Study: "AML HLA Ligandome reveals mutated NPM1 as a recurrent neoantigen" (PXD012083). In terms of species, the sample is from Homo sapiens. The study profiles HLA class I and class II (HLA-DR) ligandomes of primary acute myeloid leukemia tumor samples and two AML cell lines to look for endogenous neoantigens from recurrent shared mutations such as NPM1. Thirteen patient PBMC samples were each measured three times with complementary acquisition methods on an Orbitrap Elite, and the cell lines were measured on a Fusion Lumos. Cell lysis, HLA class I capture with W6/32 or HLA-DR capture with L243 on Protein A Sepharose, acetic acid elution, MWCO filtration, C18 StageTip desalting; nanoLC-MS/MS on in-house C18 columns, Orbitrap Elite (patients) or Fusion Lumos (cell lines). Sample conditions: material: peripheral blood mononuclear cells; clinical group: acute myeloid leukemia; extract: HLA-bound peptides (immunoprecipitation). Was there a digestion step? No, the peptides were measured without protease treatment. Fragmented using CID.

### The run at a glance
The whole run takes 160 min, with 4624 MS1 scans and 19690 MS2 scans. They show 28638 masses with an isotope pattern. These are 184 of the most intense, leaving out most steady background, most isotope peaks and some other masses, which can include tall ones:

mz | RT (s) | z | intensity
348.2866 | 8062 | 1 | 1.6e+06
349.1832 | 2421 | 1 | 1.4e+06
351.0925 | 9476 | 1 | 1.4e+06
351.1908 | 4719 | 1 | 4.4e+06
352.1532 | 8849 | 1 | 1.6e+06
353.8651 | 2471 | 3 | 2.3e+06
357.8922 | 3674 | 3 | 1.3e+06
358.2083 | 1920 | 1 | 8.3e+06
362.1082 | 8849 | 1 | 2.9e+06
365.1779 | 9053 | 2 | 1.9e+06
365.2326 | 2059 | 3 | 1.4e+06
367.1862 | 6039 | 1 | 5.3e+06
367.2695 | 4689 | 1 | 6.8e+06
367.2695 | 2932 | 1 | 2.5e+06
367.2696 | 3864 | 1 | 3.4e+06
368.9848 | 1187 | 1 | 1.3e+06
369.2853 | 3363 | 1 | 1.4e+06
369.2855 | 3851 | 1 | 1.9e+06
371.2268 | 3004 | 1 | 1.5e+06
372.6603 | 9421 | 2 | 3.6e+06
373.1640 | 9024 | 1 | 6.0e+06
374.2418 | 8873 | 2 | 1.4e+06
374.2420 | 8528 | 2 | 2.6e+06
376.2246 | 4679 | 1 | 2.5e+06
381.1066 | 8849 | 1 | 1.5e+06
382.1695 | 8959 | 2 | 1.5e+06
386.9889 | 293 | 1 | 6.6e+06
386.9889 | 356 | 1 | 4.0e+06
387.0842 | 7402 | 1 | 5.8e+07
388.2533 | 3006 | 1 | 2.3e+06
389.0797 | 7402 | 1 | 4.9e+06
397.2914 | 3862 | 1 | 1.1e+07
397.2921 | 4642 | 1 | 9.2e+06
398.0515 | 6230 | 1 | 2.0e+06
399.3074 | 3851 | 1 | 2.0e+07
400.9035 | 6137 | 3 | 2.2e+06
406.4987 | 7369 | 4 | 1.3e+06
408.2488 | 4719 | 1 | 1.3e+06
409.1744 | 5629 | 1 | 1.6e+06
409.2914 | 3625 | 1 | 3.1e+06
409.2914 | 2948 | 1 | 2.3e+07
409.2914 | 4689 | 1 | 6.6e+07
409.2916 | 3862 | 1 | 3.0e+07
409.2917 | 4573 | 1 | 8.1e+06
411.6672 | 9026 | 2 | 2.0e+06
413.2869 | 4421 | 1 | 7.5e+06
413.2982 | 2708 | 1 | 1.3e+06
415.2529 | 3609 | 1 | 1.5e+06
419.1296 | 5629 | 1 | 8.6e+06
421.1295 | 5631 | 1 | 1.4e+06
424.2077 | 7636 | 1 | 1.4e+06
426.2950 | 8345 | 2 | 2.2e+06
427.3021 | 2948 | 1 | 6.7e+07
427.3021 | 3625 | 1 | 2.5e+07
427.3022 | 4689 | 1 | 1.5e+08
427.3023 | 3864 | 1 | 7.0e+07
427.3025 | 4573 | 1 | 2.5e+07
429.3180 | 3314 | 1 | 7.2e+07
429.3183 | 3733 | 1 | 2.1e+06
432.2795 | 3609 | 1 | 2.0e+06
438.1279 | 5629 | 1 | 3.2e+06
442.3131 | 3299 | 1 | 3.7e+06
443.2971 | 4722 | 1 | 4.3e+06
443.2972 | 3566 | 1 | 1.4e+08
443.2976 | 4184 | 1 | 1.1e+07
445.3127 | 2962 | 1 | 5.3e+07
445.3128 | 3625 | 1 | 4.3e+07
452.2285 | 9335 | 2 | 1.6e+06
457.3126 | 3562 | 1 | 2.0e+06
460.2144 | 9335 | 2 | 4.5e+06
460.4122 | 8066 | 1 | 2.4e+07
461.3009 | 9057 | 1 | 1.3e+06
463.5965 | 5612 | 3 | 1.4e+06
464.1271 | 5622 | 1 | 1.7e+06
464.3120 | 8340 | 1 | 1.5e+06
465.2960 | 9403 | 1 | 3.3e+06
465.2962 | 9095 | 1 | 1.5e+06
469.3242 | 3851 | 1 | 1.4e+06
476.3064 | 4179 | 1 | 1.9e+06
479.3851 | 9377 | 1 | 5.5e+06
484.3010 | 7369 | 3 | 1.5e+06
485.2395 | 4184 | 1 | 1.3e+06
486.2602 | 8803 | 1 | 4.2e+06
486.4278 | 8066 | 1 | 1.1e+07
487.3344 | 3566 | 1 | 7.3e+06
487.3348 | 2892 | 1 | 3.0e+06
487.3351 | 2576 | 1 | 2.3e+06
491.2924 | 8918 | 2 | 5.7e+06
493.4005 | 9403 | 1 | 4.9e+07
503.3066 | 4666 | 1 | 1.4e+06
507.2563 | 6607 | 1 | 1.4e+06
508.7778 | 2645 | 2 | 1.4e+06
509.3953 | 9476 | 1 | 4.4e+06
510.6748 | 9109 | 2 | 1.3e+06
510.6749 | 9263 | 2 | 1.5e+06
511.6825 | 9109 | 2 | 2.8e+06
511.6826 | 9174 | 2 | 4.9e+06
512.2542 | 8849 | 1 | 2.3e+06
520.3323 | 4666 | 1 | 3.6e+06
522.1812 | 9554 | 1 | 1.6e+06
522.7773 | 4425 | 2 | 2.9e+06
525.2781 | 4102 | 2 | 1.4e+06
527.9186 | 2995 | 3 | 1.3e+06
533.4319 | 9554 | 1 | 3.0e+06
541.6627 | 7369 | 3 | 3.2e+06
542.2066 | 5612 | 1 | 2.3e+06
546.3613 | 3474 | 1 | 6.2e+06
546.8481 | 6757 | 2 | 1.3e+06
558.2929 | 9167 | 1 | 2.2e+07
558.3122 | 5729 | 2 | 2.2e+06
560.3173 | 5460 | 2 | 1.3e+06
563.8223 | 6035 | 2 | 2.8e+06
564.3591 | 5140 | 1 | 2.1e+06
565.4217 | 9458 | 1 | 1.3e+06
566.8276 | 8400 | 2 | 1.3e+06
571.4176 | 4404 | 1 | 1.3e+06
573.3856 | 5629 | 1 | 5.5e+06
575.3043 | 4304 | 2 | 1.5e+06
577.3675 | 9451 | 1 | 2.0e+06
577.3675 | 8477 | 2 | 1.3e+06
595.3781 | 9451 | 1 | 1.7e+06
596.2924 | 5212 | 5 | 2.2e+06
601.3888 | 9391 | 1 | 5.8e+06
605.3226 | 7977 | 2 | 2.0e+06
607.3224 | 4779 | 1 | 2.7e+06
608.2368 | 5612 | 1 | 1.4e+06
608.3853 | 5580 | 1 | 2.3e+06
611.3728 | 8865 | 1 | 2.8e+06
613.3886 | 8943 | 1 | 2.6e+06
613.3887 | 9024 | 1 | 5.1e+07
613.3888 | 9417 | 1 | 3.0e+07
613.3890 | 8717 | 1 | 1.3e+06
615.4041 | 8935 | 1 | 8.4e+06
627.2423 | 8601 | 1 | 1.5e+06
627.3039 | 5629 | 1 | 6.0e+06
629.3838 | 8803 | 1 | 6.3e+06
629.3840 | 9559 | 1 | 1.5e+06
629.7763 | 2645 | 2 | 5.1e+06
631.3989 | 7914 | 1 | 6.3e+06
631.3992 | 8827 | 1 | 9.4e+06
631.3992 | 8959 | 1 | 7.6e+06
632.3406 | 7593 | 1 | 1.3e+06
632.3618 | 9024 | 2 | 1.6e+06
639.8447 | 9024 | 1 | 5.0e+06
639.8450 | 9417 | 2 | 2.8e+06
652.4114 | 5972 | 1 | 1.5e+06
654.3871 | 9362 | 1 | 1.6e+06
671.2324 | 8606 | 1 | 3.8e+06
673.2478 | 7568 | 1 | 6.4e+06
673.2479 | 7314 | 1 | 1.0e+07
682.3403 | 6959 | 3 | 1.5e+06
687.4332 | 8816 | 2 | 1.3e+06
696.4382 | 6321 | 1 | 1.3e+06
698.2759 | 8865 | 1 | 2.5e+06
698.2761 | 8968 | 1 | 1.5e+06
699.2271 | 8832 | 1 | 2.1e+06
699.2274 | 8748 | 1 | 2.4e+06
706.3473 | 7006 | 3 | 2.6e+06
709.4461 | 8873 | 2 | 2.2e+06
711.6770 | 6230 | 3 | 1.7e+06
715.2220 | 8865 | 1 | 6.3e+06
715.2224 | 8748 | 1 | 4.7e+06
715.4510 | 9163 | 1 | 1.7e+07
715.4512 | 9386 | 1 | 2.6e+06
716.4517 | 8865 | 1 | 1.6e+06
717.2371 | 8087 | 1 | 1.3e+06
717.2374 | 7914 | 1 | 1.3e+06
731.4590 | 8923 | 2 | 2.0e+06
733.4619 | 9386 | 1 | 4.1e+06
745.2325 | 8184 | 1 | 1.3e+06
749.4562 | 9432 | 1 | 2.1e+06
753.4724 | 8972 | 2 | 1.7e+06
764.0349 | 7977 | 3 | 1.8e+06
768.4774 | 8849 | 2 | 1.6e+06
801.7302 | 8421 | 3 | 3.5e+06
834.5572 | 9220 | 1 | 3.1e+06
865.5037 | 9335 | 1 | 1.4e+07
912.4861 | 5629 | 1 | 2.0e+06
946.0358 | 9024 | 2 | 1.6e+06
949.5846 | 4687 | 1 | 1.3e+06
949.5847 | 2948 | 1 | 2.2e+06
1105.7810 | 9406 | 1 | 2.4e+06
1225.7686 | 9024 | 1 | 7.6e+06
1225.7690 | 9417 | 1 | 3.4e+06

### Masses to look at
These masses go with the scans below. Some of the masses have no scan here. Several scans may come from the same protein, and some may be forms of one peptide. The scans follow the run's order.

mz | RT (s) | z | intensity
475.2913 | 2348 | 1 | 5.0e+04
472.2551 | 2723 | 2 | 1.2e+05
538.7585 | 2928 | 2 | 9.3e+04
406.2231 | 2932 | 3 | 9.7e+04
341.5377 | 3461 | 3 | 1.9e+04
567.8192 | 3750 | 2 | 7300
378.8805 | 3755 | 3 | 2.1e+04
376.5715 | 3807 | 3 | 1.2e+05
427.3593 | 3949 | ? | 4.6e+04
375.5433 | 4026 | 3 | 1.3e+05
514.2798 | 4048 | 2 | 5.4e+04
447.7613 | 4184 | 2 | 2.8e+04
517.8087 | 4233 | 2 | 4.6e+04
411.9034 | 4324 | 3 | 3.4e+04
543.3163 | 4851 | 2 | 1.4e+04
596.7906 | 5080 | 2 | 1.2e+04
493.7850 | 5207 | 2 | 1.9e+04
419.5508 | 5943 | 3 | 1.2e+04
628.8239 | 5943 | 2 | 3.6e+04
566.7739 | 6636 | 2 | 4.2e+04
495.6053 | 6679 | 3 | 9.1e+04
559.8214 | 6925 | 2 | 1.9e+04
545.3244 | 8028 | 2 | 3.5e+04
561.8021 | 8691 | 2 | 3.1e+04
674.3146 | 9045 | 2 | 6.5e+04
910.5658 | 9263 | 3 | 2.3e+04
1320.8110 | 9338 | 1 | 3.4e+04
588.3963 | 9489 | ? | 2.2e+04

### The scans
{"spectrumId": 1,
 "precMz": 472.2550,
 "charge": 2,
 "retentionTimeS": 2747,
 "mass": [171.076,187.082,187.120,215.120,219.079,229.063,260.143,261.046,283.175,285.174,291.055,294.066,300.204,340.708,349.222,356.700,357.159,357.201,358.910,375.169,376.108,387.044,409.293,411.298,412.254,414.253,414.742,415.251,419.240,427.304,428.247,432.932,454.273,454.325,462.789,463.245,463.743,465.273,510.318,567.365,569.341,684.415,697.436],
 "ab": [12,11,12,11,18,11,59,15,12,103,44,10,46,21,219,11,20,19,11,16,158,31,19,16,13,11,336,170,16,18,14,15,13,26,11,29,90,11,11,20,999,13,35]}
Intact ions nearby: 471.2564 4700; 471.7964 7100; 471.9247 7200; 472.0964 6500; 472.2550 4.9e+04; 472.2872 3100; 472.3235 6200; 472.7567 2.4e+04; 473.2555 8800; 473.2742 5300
Assignment: DMKPPISR
ID confidence: very likely
Peak annotations:
569.341 → y5
285.174 → y5++
697.436 → y6
349.222 → y6++
414.742 → y7++
375.169 → b3
454.273 → y4-H2O
340.708 → y6-NH3++
229.063 → b2-H2O
357.159 → b3-H2O
219.079 → a2
463.245 → parent-H2O++
463.743 → parent-NH3++
260.143 → internal MK

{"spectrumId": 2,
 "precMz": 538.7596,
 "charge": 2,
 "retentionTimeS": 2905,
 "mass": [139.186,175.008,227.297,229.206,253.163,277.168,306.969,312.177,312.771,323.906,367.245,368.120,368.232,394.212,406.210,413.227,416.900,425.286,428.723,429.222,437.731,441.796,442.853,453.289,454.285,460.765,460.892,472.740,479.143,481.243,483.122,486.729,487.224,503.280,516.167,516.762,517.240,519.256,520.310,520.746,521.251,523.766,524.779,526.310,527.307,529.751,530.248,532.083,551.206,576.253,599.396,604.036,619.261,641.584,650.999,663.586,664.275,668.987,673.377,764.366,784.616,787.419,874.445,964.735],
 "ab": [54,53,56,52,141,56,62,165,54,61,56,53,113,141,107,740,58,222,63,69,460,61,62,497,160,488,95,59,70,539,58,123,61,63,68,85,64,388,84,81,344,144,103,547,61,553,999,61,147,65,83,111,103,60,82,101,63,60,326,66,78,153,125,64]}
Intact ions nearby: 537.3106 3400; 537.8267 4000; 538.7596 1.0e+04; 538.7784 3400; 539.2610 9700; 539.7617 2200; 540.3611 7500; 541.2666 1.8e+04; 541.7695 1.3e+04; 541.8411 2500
Assignment: DSSNFITHR
ID confidence: near certain
Peak annotations:
312.177 → y2
413.227 → y3
526.310 → y4
673.377 → y5
787.419 → y6
394.212 → y6++
874.445 → y7
437.731 → y7++
481.243 → y8++
551.206 → b5
428.723 → y7-H2O++
429.222 → y7-NH3++
472.740 → y8-NH3++
529.751 → parent-H2O++
530.248 → parent-NH3++

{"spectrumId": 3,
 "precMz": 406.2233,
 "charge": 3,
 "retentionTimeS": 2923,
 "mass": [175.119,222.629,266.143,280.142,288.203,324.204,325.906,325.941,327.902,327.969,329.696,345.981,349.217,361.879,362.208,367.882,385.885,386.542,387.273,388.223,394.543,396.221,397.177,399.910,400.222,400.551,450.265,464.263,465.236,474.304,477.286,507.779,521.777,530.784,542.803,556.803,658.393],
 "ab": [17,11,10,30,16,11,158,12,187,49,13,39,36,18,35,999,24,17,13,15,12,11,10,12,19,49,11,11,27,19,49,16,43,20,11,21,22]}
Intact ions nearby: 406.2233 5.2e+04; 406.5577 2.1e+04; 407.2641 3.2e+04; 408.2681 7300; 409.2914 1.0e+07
Assignment: DMRRPSSVLR
ID confidence: near certain
Peak annotations:
175.119 → y1
288.203 → y2
387.273 → y3
474.304 → y4
658.393 → y6
329.696 → y6++
324.204 → y8+++
367.882 → y9+++
280.142 → b4++
465.236 → b8++
521.777 → b9++
477.286 → y8-NH3++
542.803 → y9-NH3++
400.222 → parent-H2O+++
400.551 → parent-NH3+++

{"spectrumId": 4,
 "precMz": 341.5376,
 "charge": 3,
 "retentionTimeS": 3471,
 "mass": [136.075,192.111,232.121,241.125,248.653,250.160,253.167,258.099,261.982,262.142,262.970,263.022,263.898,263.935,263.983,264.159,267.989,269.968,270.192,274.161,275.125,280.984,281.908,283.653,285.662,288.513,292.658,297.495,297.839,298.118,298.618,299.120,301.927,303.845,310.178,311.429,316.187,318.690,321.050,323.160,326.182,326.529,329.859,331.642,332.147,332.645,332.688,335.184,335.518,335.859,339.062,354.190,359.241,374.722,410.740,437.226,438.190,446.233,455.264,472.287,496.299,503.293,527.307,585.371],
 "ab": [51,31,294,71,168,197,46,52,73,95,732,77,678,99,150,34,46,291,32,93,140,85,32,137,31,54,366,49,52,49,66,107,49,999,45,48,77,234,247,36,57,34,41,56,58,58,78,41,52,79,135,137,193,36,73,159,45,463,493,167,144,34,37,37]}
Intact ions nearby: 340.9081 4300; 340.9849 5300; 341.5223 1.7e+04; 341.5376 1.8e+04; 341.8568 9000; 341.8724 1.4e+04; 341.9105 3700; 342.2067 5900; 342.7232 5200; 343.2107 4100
Assignment: LRAWHRAL
ID confidence: near certain
Peak annotations:
359.241 → y3
496.299 → y4
248.653 → y4++
455.264 → y7++
303.845 → y7+++
270.192 → b2
527.307 → b4
264.159 → b4++
332.688 → b5++
410.740 → b6++
253.167 → b2-NH3
335.859 → parent-NH3+++
Probable co-eluting peptide: HHYLRPSL [z=3] - b2 275.125, y3 316.187, b3 438.190, y4 472.287, y5 585.371

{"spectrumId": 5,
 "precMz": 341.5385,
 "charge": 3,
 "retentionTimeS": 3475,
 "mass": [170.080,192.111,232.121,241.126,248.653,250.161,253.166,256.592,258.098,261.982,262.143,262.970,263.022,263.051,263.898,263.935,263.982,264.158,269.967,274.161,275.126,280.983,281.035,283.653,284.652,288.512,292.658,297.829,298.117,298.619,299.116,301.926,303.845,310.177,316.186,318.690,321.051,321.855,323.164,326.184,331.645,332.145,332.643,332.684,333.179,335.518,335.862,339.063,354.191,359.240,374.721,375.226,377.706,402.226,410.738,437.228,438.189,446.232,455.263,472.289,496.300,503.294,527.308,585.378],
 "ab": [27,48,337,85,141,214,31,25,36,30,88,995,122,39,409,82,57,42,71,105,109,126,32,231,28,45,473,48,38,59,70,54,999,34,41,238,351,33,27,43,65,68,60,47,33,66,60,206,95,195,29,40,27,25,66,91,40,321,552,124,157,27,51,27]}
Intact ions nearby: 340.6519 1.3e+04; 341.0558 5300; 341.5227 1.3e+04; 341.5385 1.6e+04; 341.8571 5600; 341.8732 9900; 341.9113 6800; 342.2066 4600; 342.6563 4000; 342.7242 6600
The same precursor as scan 4 and at about the same time. The peaks in common include scan 4's b4++, b5++, b6++, y3, y4, y4++, y7++ and y7+++.
Assignment: LRAWHRAL
ID confidence: near certain
Peak annotations:
359.240 → y3
496.300 → y4
248.653 → y4++
455.263 → y7++
303.845 → y7+++
527.308 → b4
264.158 → b4++
332.684 → b5++
410.738 → b6++
333.179 → y5-NH3++
253.166 → b2-NH3
402.226 → b6-NH3++
335.862 → parent-NH3+++

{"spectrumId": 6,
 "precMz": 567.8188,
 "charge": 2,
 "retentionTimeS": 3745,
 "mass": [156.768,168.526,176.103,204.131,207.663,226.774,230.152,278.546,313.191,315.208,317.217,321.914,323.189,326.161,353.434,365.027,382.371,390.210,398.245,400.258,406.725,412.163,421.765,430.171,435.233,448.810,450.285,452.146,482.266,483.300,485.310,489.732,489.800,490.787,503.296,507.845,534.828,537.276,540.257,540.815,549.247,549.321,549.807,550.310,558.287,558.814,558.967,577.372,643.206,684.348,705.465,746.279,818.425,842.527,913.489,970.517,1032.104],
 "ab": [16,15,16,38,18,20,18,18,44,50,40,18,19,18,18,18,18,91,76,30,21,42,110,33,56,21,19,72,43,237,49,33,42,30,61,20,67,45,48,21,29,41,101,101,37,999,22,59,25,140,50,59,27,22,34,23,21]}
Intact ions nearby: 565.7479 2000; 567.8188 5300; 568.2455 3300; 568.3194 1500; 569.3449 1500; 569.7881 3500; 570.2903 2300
Assignment: EYHKFLIGK
ID confidence: near certain
Peak annotations:
204.131 → y2
317.217 → y3
577.372 → y5
705.465 → y6
842.527 → y7
421.765 → y7++
503.296 → y8++
430.171 → b3
818.425 → b6
412.163 → b3-H2O
540.257 → b4-H2O
913.489 → b7-H2O
970.517 → b8-H2O
558.814 → parent-H2O++

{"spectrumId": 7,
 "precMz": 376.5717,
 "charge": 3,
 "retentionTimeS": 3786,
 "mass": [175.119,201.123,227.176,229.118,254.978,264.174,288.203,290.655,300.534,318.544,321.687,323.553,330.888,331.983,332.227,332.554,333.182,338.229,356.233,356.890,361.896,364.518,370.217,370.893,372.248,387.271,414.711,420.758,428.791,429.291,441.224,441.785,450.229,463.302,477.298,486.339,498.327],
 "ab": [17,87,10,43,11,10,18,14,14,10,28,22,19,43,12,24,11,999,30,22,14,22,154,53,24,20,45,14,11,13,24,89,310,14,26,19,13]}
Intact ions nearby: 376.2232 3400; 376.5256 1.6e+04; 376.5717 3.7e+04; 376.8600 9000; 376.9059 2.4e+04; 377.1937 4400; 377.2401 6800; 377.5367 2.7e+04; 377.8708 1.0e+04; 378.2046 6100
Assignment: DLRTRVVLR
ID confidence: near certain
Peak annotations:
175.119 → y1
288.203 → y2
387.271 → y3
486.339 → y4
372.248 → y6++
300.534 → y7+++
338.229 → y8+++
229.118 → b2
321.687 → b5++
420.758 → b7++
477.298 → b8++
441.785 → y7-NH3++
498.327 → y8-NH3++
201.123 → a2
370.893 → parent-NH3+++

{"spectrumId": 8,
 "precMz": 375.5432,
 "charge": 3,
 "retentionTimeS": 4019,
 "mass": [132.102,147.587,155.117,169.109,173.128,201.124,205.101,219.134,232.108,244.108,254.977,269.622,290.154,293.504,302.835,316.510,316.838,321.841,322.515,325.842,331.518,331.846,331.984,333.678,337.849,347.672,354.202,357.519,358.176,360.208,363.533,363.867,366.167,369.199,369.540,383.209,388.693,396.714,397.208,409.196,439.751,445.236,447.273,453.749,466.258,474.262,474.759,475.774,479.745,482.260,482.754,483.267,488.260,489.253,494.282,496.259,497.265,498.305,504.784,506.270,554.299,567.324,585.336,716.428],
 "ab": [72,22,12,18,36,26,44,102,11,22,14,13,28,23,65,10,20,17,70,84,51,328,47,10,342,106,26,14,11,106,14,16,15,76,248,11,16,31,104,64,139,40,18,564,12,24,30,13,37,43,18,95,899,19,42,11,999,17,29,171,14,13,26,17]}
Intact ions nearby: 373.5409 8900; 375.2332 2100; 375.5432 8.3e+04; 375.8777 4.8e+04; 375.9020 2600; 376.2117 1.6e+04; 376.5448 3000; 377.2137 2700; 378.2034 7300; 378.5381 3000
Assignment: HRDERVLSL
ID confidence: near certain
Peak annotations:
132.102 → y1
219.134 → y2
716.428 → y6
494.282 → y8++
147.587 → b2++
409.196 → b3
205.101 → b3++
269.622 → b4++
347.672 → b5++
397.208 → b6++
453.749 → b7++
497.265 → b8++
201.124 → y2-H2O
388.693 → b6-NH3++
445.236 → b7-NH3++
488.260 → b8-H2O++
369.540 → parent-H2O+++
498.305 → internal ERVL

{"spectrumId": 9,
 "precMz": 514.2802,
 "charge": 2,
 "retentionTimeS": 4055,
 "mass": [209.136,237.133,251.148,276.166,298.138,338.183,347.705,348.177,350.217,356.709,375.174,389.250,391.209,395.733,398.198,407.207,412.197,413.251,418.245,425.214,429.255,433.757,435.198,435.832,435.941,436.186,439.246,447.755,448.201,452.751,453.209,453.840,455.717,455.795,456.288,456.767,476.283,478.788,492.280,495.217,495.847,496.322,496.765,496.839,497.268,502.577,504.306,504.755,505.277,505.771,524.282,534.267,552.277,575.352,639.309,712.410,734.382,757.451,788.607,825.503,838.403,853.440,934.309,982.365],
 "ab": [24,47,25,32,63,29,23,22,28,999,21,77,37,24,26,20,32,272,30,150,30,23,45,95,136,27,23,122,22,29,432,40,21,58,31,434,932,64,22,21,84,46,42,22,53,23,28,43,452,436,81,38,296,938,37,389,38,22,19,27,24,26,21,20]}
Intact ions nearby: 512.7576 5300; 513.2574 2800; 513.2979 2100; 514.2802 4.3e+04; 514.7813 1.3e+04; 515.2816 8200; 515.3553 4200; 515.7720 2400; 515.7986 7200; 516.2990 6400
Assignment: DSLHVSITR
ID confidence: near certain
Peak annotations:
276.166 → y2
389.250 → y3
476.283 → y4
575.352 → y5
712.410 → y6
356.709 → y6++
413.251 → y7++
456.767 → y8++
453.209 → b4
552.277 → b5
639.309 → b6
853.440 → b8
347.705 → y6-H2O++
298.138 → b3-H2O
435.198 → b4-H2O
534.267 → b5-H2O
734.382 → b7-H2O
425.214 → a4
524.282 → a5
505.277 → parent-H2O++
505.771 → parent-NH3++
237.133 → internal HV
251.148 → internal LH
338.183 → internal SLH
350.217 → internal LHV

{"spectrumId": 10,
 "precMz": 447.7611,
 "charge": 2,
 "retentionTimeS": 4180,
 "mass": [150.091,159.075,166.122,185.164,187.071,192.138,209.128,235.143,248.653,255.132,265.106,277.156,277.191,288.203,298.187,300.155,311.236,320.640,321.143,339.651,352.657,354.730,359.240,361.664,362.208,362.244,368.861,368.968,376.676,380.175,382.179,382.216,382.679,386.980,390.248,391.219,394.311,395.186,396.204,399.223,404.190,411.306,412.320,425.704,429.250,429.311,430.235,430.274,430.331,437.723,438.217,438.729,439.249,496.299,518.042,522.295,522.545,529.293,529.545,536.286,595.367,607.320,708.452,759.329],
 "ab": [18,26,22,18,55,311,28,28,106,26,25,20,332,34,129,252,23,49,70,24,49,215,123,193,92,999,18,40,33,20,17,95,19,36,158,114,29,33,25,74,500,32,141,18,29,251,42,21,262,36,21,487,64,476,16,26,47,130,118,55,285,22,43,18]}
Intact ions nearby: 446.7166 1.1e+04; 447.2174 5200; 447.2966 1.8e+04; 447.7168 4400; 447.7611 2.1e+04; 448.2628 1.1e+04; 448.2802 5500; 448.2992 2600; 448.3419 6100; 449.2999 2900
Assignment: DALVHARL
ID confidence: near certain
Peak annotations:
288.203 → y2
359.240 → y3
496.299 → y4
248.653 → y4++
595.367 → y5
298.187 → y5++
708.452 → y6
354.730 → y6++
390.248 → y7++
187.071 → b2
300.155 → b3
399.223 → b4
536.286 → b5
607.320 → b6
382.216 → b7++
159.075 → a2
439.249 → parent-NH3++

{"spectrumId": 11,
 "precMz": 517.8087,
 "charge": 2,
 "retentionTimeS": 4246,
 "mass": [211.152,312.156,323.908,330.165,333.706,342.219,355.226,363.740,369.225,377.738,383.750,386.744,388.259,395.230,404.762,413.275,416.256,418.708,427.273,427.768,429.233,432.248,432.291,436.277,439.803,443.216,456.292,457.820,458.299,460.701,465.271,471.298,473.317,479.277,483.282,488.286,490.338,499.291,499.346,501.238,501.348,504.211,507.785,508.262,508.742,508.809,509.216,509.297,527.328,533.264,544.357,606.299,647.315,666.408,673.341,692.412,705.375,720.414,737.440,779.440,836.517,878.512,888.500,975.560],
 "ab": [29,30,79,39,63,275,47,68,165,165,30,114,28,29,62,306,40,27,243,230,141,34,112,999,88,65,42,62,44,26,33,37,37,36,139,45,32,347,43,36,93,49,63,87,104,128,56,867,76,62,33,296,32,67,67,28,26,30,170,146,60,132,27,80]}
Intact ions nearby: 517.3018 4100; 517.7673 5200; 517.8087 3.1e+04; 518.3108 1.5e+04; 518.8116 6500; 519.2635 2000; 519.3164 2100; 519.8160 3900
Assignment: RVSLARAVY
ID confidence: near certain
Peak annotations:
692.412 → y6
779.440 → y7
878.512 → y8
456.292 → b4
527.328 → b5
342.219 → b6++
377.738 → b7++
427.273 → b8++
666.408 → b6-NH3
333.706 → b6-NH3++
737.440 → b7-NH3
369.225 → b7-NH3++
836.517 → b8-NH3
508.809 → parent-H2O++
509.297 → parent-NH3++

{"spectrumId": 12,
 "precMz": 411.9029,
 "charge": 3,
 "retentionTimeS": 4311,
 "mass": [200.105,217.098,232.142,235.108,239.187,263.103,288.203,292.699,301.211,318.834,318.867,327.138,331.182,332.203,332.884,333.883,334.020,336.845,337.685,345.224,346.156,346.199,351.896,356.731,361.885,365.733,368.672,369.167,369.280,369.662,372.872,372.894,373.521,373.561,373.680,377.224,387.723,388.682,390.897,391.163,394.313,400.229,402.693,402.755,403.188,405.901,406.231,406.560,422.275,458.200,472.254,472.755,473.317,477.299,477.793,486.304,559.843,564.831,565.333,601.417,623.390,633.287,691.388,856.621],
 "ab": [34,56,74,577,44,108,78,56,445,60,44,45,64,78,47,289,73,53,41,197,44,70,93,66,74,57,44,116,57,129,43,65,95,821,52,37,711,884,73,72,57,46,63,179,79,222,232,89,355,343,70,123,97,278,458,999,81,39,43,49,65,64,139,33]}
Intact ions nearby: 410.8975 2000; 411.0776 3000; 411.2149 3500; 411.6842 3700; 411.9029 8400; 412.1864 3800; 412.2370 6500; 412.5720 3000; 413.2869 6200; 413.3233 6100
Assignment: DFQIEKKIGR
ID confidence: near certain
Peak annotations:
232.142 → y2
345.224 → y3
473.317 → y4
601.417 → y5
301.211 → y5++
365.733 → y6++
422.275 → y7++
486.304 → y8++
559.843 → y9++
373.561 → y9+++
263.103 → b2
391.163 → b3
633.287 → b5
292.699 → y5-NH3++
356.731 → y6-H2O++
477.299 → y8-H2O++
477.793 → y8-NH3++
235.108 → a2
405.901 → parent-H2O+++
406.231 → parent-NH3+++

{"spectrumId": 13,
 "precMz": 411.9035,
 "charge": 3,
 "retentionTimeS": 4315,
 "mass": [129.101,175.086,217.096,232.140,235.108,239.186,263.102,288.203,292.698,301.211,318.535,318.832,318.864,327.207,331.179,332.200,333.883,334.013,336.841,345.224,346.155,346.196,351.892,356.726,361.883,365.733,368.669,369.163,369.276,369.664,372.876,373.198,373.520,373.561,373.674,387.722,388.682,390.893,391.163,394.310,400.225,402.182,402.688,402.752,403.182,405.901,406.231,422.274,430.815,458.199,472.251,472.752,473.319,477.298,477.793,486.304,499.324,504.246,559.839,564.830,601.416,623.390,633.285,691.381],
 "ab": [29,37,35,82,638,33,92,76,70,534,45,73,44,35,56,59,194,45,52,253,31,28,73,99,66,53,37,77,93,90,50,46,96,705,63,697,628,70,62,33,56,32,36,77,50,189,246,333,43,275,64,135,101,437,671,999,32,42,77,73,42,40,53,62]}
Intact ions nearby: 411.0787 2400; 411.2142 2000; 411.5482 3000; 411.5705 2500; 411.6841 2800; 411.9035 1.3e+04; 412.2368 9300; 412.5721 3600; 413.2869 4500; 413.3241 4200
The same precursor as scan 12 and at about the same time. Recurring here: scan 12's y4, y5, y5++, y6++, y7++, y8++, y9++ and y9+++.
Assignment: DFQIEKKIGR
ID confidence: near certain
Peak annotations:
232.140 → y2
345.224 → y3
473.319 → y4
601.416 → y5
301.211 → y5++
365.733 → y6++
422.274 → y7++
486.304 → y8++
559.839 → y9++
373.561 → y9+++
263.102 → b2
391.163 → b3
504.246 → b4
633.285 → b5
292.698 → y5-NH3++
356.726 → y6-H2O++
477.298 → y8-H2O++
477.793 → y8-NH3++
235.108 → a2
405.901 → parent-H2O+++
406.231 → parent-NH3+++
499.324 → internal IEKK

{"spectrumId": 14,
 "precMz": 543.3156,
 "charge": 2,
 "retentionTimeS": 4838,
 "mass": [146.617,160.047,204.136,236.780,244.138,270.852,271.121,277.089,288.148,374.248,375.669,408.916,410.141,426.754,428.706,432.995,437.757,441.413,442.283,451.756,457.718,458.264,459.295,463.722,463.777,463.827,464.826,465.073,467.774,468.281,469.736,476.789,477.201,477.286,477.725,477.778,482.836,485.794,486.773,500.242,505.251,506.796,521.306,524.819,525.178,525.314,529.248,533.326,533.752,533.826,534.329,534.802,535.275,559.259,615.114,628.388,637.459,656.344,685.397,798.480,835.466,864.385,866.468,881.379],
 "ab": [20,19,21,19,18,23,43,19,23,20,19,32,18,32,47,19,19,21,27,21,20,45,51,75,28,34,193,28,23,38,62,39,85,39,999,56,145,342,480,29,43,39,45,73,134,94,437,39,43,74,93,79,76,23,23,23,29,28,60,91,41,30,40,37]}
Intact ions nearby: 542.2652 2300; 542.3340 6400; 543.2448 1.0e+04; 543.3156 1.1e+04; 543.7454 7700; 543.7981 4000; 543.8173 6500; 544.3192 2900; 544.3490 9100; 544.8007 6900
Assignment: MRLGPRTAAL
ID confidence: very likely
Peak annotations:
628.388 → y6
685.397 → y7
798.480 → y8
288.148 → b2
458.264 → b4
477.778 → b9++
271.121 → b2-NH3
866.468 → b8-NH3
534.802 → parent-NH3++

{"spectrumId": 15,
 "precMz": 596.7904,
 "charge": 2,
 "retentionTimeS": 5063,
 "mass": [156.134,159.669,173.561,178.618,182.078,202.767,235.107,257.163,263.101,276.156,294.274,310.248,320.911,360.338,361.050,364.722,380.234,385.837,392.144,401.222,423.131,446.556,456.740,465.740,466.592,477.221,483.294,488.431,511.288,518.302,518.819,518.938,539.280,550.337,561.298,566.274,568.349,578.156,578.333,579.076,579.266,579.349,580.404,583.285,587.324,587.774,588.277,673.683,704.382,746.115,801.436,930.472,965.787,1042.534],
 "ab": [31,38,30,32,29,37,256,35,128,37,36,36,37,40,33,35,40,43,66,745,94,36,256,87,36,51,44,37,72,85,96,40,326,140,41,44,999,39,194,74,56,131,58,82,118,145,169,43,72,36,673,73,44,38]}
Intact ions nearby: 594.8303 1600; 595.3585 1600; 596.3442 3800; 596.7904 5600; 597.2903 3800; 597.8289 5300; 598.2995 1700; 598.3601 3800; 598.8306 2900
Assignment: DFEPWTNKR
ID confidence: near certain
Peak annotations:
518.302 → y4
704.382 → y5
801.436 → y6
401.222 → y6++
930.472 → y7
465.740 → y7++
539.280 → y8++
263.101 → b2
392.144 → b3
456.740 → y7-H2O++
235.107 → a2
587.774 → parent-H2O++
588.277 → parent-NH3++

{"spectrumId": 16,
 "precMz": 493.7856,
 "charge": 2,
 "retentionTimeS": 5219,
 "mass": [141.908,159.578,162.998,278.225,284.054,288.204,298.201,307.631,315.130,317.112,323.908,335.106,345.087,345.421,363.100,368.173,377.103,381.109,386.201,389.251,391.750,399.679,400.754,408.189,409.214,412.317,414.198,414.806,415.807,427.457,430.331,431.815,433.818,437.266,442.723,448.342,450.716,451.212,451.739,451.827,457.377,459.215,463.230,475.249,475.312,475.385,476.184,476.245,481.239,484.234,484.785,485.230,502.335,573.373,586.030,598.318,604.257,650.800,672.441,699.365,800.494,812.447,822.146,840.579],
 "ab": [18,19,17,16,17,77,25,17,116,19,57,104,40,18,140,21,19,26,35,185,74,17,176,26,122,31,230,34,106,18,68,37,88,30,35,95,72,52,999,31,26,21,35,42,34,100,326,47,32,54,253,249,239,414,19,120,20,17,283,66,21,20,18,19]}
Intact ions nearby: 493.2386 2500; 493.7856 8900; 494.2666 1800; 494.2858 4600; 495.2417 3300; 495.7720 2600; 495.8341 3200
Assignment: DAQVALTLR
ID confidence: near certain
Peak annotations:
288.204 → y2
389.251 → y3
502.335 → y4
573.373 → y5
672.441 → y6
800.494 → y7
400.754 → y7++
315.130 → b3
414.198 → b4
485.230 → b5
598.318 → b6
699.365 → b7
812.447 → b8
391.750 → y7-H2O++
386.201 → a4
484.785 → parent-H2O++

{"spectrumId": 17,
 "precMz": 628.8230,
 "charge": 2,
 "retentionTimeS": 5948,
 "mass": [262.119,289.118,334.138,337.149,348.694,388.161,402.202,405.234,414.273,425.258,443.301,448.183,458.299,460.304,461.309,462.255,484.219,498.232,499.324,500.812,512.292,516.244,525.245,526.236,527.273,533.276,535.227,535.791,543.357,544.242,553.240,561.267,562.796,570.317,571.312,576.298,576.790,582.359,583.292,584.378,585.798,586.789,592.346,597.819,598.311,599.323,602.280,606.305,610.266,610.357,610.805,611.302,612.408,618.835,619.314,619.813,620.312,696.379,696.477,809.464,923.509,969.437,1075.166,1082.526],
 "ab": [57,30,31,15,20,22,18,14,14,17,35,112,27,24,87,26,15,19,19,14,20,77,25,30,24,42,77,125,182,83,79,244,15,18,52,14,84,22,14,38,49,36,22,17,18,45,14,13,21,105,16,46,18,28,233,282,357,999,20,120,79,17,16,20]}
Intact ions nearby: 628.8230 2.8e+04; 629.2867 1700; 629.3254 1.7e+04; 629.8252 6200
Assignment: DAFNLPSSHLR
ID confidence: near certain
Peak annotations:
425.258 → y3
512.292 → y4
599.323 → y5
696.379 → y6
348.694 → y6++
809.464 → y7
405.234 → y7++
923.509 → y8
462.255 → y8++
535.791 → y9++
571.312 → y10++
334.138 → b3
448.183 → b4
561.267 → b5
969.437 → b9
1082.526 → b10
527.273 → y9-NH3++
562.796 → y10-NH3++
544.242 → b5-NH3
619.813 → parent-H2O++
620.312 → parent-NH3++
262.119 → internal FN

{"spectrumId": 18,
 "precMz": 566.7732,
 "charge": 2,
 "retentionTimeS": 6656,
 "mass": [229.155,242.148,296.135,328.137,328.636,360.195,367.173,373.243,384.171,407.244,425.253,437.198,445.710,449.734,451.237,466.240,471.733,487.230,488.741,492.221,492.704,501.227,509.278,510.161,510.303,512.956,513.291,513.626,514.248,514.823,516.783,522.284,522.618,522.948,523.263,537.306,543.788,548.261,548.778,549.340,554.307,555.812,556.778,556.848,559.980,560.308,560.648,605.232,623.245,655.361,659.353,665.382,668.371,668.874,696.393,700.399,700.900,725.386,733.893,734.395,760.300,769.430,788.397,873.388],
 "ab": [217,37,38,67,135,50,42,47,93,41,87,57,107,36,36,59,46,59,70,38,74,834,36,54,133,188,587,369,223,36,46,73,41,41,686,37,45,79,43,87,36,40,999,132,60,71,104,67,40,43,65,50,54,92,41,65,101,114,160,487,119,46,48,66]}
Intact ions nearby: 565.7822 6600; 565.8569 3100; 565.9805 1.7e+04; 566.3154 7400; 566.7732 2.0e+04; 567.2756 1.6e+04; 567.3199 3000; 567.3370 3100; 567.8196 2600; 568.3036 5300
Assignment: DREMNNLQL
ID confidence: toss-up
Peak annotations:
373.243 → y3
760.300 → b6
873.388 → b7
437.198 → b7++
501.227 → b8++
242.148 → y2-H2O
492.221 → b8-H2O++

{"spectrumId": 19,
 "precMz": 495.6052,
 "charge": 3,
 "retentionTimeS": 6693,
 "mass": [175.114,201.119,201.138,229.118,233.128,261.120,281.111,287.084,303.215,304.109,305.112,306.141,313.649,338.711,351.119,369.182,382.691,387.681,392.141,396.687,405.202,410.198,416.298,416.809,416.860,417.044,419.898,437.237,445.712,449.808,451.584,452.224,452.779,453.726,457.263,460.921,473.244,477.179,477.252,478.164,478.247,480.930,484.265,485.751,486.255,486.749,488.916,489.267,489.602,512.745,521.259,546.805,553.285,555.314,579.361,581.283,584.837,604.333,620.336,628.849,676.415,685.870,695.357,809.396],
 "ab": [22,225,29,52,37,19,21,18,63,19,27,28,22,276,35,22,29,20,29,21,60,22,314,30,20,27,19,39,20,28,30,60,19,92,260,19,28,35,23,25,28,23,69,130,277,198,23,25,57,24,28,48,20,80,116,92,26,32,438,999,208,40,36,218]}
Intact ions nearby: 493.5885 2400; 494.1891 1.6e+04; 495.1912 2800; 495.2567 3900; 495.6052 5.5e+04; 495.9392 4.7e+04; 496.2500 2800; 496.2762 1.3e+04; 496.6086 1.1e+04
Assignment: DLFRYNPYLKR
ID confidence: near certain
Peak annotations:
303.215 → y2
416.298 → y3
579.361 → y4
676.415 → y5
338.711 → y5++
555.314 → y8++
628.849 → y9++
457.263 → y10+++
229.118 → b2
695.357 → b5
809.396 → b6
405.202 → b6++
453.726 → b7++
546.805 → y8-NH3++
620.336 → y9-NH3++
396.687 → b6-NH3++
489.602 → parent-H2O+++
581.283 → internal FRYN

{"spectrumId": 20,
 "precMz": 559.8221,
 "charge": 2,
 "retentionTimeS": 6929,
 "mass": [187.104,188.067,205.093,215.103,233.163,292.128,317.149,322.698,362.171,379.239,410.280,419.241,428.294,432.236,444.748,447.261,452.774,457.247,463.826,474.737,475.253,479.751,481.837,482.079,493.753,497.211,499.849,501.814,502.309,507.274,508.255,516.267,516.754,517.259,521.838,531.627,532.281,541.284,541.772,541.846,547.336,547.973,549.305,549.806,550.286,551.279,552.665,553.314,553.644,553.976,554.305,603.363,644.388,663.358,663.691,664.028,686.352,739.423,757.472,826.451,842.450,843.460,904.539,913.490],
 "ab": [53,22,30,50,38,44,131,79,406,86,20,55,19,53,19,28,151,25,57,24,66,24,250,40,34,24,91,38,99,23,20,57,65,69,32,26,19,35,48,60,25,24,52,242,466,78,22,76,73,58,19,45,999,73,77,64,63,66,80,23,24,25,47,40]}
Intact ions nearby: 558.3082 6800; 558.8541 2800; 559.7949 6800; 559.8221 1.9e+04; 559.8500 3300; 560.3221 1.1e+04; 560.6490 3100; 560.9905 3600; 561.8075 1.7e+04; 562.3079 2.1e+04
Assignment: DVFIPKPFR
ID confidence: near certain
Peak annotations:
419.241 → y3
547.336 → y4
644.388 → y5
322.698 → y5++
757.472 → y6
379.239 → y6++
904.539 → y7
452.774 → y7++
502.309 → y8++
215.103 → b2
362.171 → b3
475.253 → b4
457.247 → b4-H2O
447.261 → a4
Probable co-eluting peptide: FQRPPISSW [z=2] - y2 292.128, b3 432.236, y6 686.352, b6 739.423, b7 826.451, y7 842.450, b8 913.490

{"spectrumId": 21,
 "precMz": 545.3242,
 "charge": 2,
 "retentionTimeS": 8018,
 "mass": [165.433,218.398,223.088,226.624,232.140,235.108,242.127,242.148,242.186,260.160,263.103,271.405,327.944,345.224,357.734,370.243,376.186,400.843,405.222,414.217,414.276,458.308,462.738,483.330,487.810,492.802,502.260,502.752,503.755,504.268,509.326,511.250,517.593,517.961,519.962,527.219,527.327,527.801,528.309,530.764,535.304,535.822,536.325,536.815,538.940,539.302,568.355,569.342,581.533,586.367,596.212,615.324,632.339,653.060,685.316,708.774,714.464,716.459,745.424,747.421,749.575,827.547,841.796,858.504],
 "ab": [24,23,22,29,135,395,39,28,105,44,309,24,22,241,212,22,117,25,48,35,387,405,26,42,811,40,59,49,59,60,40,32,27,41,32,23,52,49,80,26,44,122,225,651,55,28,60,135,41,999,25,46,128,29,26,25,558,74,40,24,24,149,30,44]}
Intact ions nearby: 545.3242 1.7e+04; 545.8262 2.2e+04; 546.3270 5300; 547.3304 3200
Assignment: DFLKQIIGR
ID confidence: near certain
Peak annotations:
232.140 → y2
345.224 → y3
458.308 → y4
586.367 → y5
714.464 → y6
357.734 → y6++
827.547 → y7
414.276 → y7++
487.810 → y8++
263.103 → b2
376.186 → b3
632.339 → b5
745.424 → b6
858.504 → b7
569.342 → y5-NH3
235.108 → a2
536.815 → parent-NH3++
242.148 → internal QI
242.186 → internal LK
370.243 → internal LKQ
483.330 → internal LKQI

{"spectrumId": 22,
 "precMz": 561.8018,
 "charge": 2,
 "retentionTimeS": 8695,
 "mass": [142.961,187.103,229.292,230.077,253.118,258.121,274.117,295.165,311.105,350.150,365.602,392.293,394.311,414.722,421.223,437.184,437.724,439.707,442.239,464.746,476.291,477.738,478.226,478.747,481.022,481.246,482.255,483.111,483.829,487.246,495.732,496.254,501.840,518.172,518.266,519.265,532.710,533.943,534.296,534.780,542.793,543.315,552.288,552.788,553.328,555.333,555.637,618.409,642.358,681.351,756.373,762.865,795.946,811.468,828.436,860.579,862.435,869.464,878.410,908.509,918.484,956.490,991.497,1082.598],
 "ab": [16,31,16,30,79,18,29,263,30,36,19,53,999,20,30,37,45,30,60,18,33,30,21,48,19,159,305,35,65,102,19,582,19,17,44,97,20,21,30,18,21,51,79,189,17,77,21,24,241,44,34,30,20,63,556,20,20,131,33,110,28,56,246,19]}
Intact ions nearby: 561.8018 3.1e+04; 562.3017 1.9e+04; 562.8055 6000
Assignment: DVARISWYL
ID confidence: near certain
Peak annotations:
295.165 → y2
481.246 → y3
681.351 → y5
908.509 → y7
442.239 → b4
555.333 → b5
642.358 → b6
828.436 → b7
414.722 → b7++
991.497 → b8
496.254 → b8++
487.246 → b8-H2O++
552.788 → parent-H2O++
274.117 → internal SW
350.150 → internal WY
437.184 → internal SWY

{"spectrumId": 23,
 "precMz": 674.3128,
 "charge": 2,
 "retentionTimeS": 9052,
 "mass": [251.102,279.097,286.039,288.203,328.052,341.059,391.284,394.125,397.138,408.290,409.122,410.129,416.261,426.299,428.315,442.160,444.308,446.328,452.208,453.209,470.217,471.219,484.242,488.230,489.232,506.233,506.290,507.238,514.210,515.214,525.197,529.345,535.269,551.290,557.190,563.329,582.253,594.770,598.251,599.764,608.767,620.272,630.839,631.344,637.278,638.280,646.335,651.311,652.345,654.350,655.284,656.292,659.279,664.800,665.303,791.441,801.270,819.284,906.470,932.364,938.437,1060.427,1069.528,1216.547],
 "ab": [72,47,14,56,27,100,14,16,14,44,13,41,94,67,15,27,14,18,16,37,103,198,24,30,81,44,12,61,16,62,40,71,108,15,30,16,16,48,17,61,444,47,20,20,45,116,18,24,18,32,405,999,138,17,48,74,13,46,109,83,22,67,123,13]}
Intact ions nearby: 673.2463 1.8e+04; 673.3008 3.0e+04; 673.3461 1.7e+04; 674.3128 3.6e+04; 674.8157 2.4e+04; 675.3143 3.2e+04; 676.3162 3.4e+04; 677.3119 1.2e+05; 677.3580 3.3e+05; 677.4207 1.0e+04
Assignment: DYYDDFLQRL
ID confidence: near certain
Peak annotations:
288.203 → y2
416.261 → y3
529.345 → y4
791.441 → y6
906.470 → y7
1069.528 → y8
535.269 → y8++
279.097 → b2
442.160 → b3
557.190 → b4
819.284 → b6
932.364 → b7
1060.427 → b8
608.767 → b9++
801.270 → b6-H2O
599.764 → b9-H2O++
251.102 → a2
665.303 → parent-H2O++
394.125 → internal YDD

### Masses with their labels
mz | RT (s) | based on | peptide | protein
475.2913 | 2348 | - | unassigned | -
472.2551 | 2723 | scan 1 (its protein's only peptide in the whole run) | DMKPPISR | SCAF4 (rests on one peptide)
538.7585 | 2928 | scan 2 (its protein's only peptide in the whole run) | DSSNFITHR | ZSCAN29 (rests on one peptide)
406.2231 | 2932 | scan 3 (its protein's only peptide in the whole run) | DMRRPSSVLR | DOCK7 (rests on one peptide)
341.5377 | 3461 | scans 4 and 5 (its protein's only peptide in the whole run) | LRAWHRAL | ARHGAP9 (rests on one peptide)
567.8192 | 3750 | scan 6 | EYHKFLIGK | HDLBP
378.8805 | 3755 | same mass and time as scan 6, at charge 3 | EYHKFLIGK | HDLBP
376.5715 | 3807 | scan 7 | DLRTRVVLR | GUSB
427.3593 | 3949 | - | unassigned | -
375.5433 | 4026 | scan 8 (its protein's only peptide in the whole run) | HRDERVLSL | SPIN2A (or a close relative) (rests on one peptide)
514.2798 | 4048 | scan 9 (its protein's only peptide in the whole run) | DSLHVSITR | DISC1 (rests on one peptide)
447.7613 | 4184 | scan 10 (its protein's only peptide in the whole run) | DALVHARL | MED14 (rests on one peptide)
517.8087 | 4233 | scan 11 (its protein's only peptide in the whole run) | RVSLARAVY | ABCC3 (or a close relative) (rests on one peptide)
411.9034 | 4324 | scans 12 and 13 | DFQIEKKIGR | NEK6
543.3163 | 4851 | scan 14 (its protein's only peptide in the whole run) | MRLGPRTAAL | RCN2 (rests on one peptide)
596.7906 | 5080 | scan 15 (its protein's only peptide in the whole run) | DFEPWTNKR | VPS35L (rests on one peptide)
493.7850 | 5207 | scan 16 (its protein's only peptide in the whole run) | DAQVALTLR | TTC31 (rests on one peptide)
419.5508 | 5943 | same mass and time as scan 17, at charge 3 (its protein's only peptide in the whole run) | DAFNLPSSHLR | MAT2B (rests on one peptide)
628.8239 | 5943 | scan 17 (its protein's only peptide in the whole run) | DAFNLPSSHLR | MAT2B (rests on one peptide)
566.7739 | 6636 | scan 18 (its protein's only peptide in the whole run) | DREMNNLQL (uncertain) | SCN5A, if the peptide is right (rests on one peptide)
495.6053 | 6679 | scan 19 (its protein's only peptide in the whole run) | DLFRYNPYLKR | NBN (rests on one peptide)
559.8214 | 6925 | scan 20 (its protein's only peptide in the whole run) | DVFIPKPFR | TARDBP (rests on one peptide)
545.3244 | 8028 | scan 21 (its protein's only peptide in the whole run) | DFLKQIIGR | LSM6 (rests on one peptide)
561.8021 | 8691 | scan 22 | DVARISWYL | ECH1
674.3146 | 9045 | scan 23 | DYYDDFLQRL | ABTB1
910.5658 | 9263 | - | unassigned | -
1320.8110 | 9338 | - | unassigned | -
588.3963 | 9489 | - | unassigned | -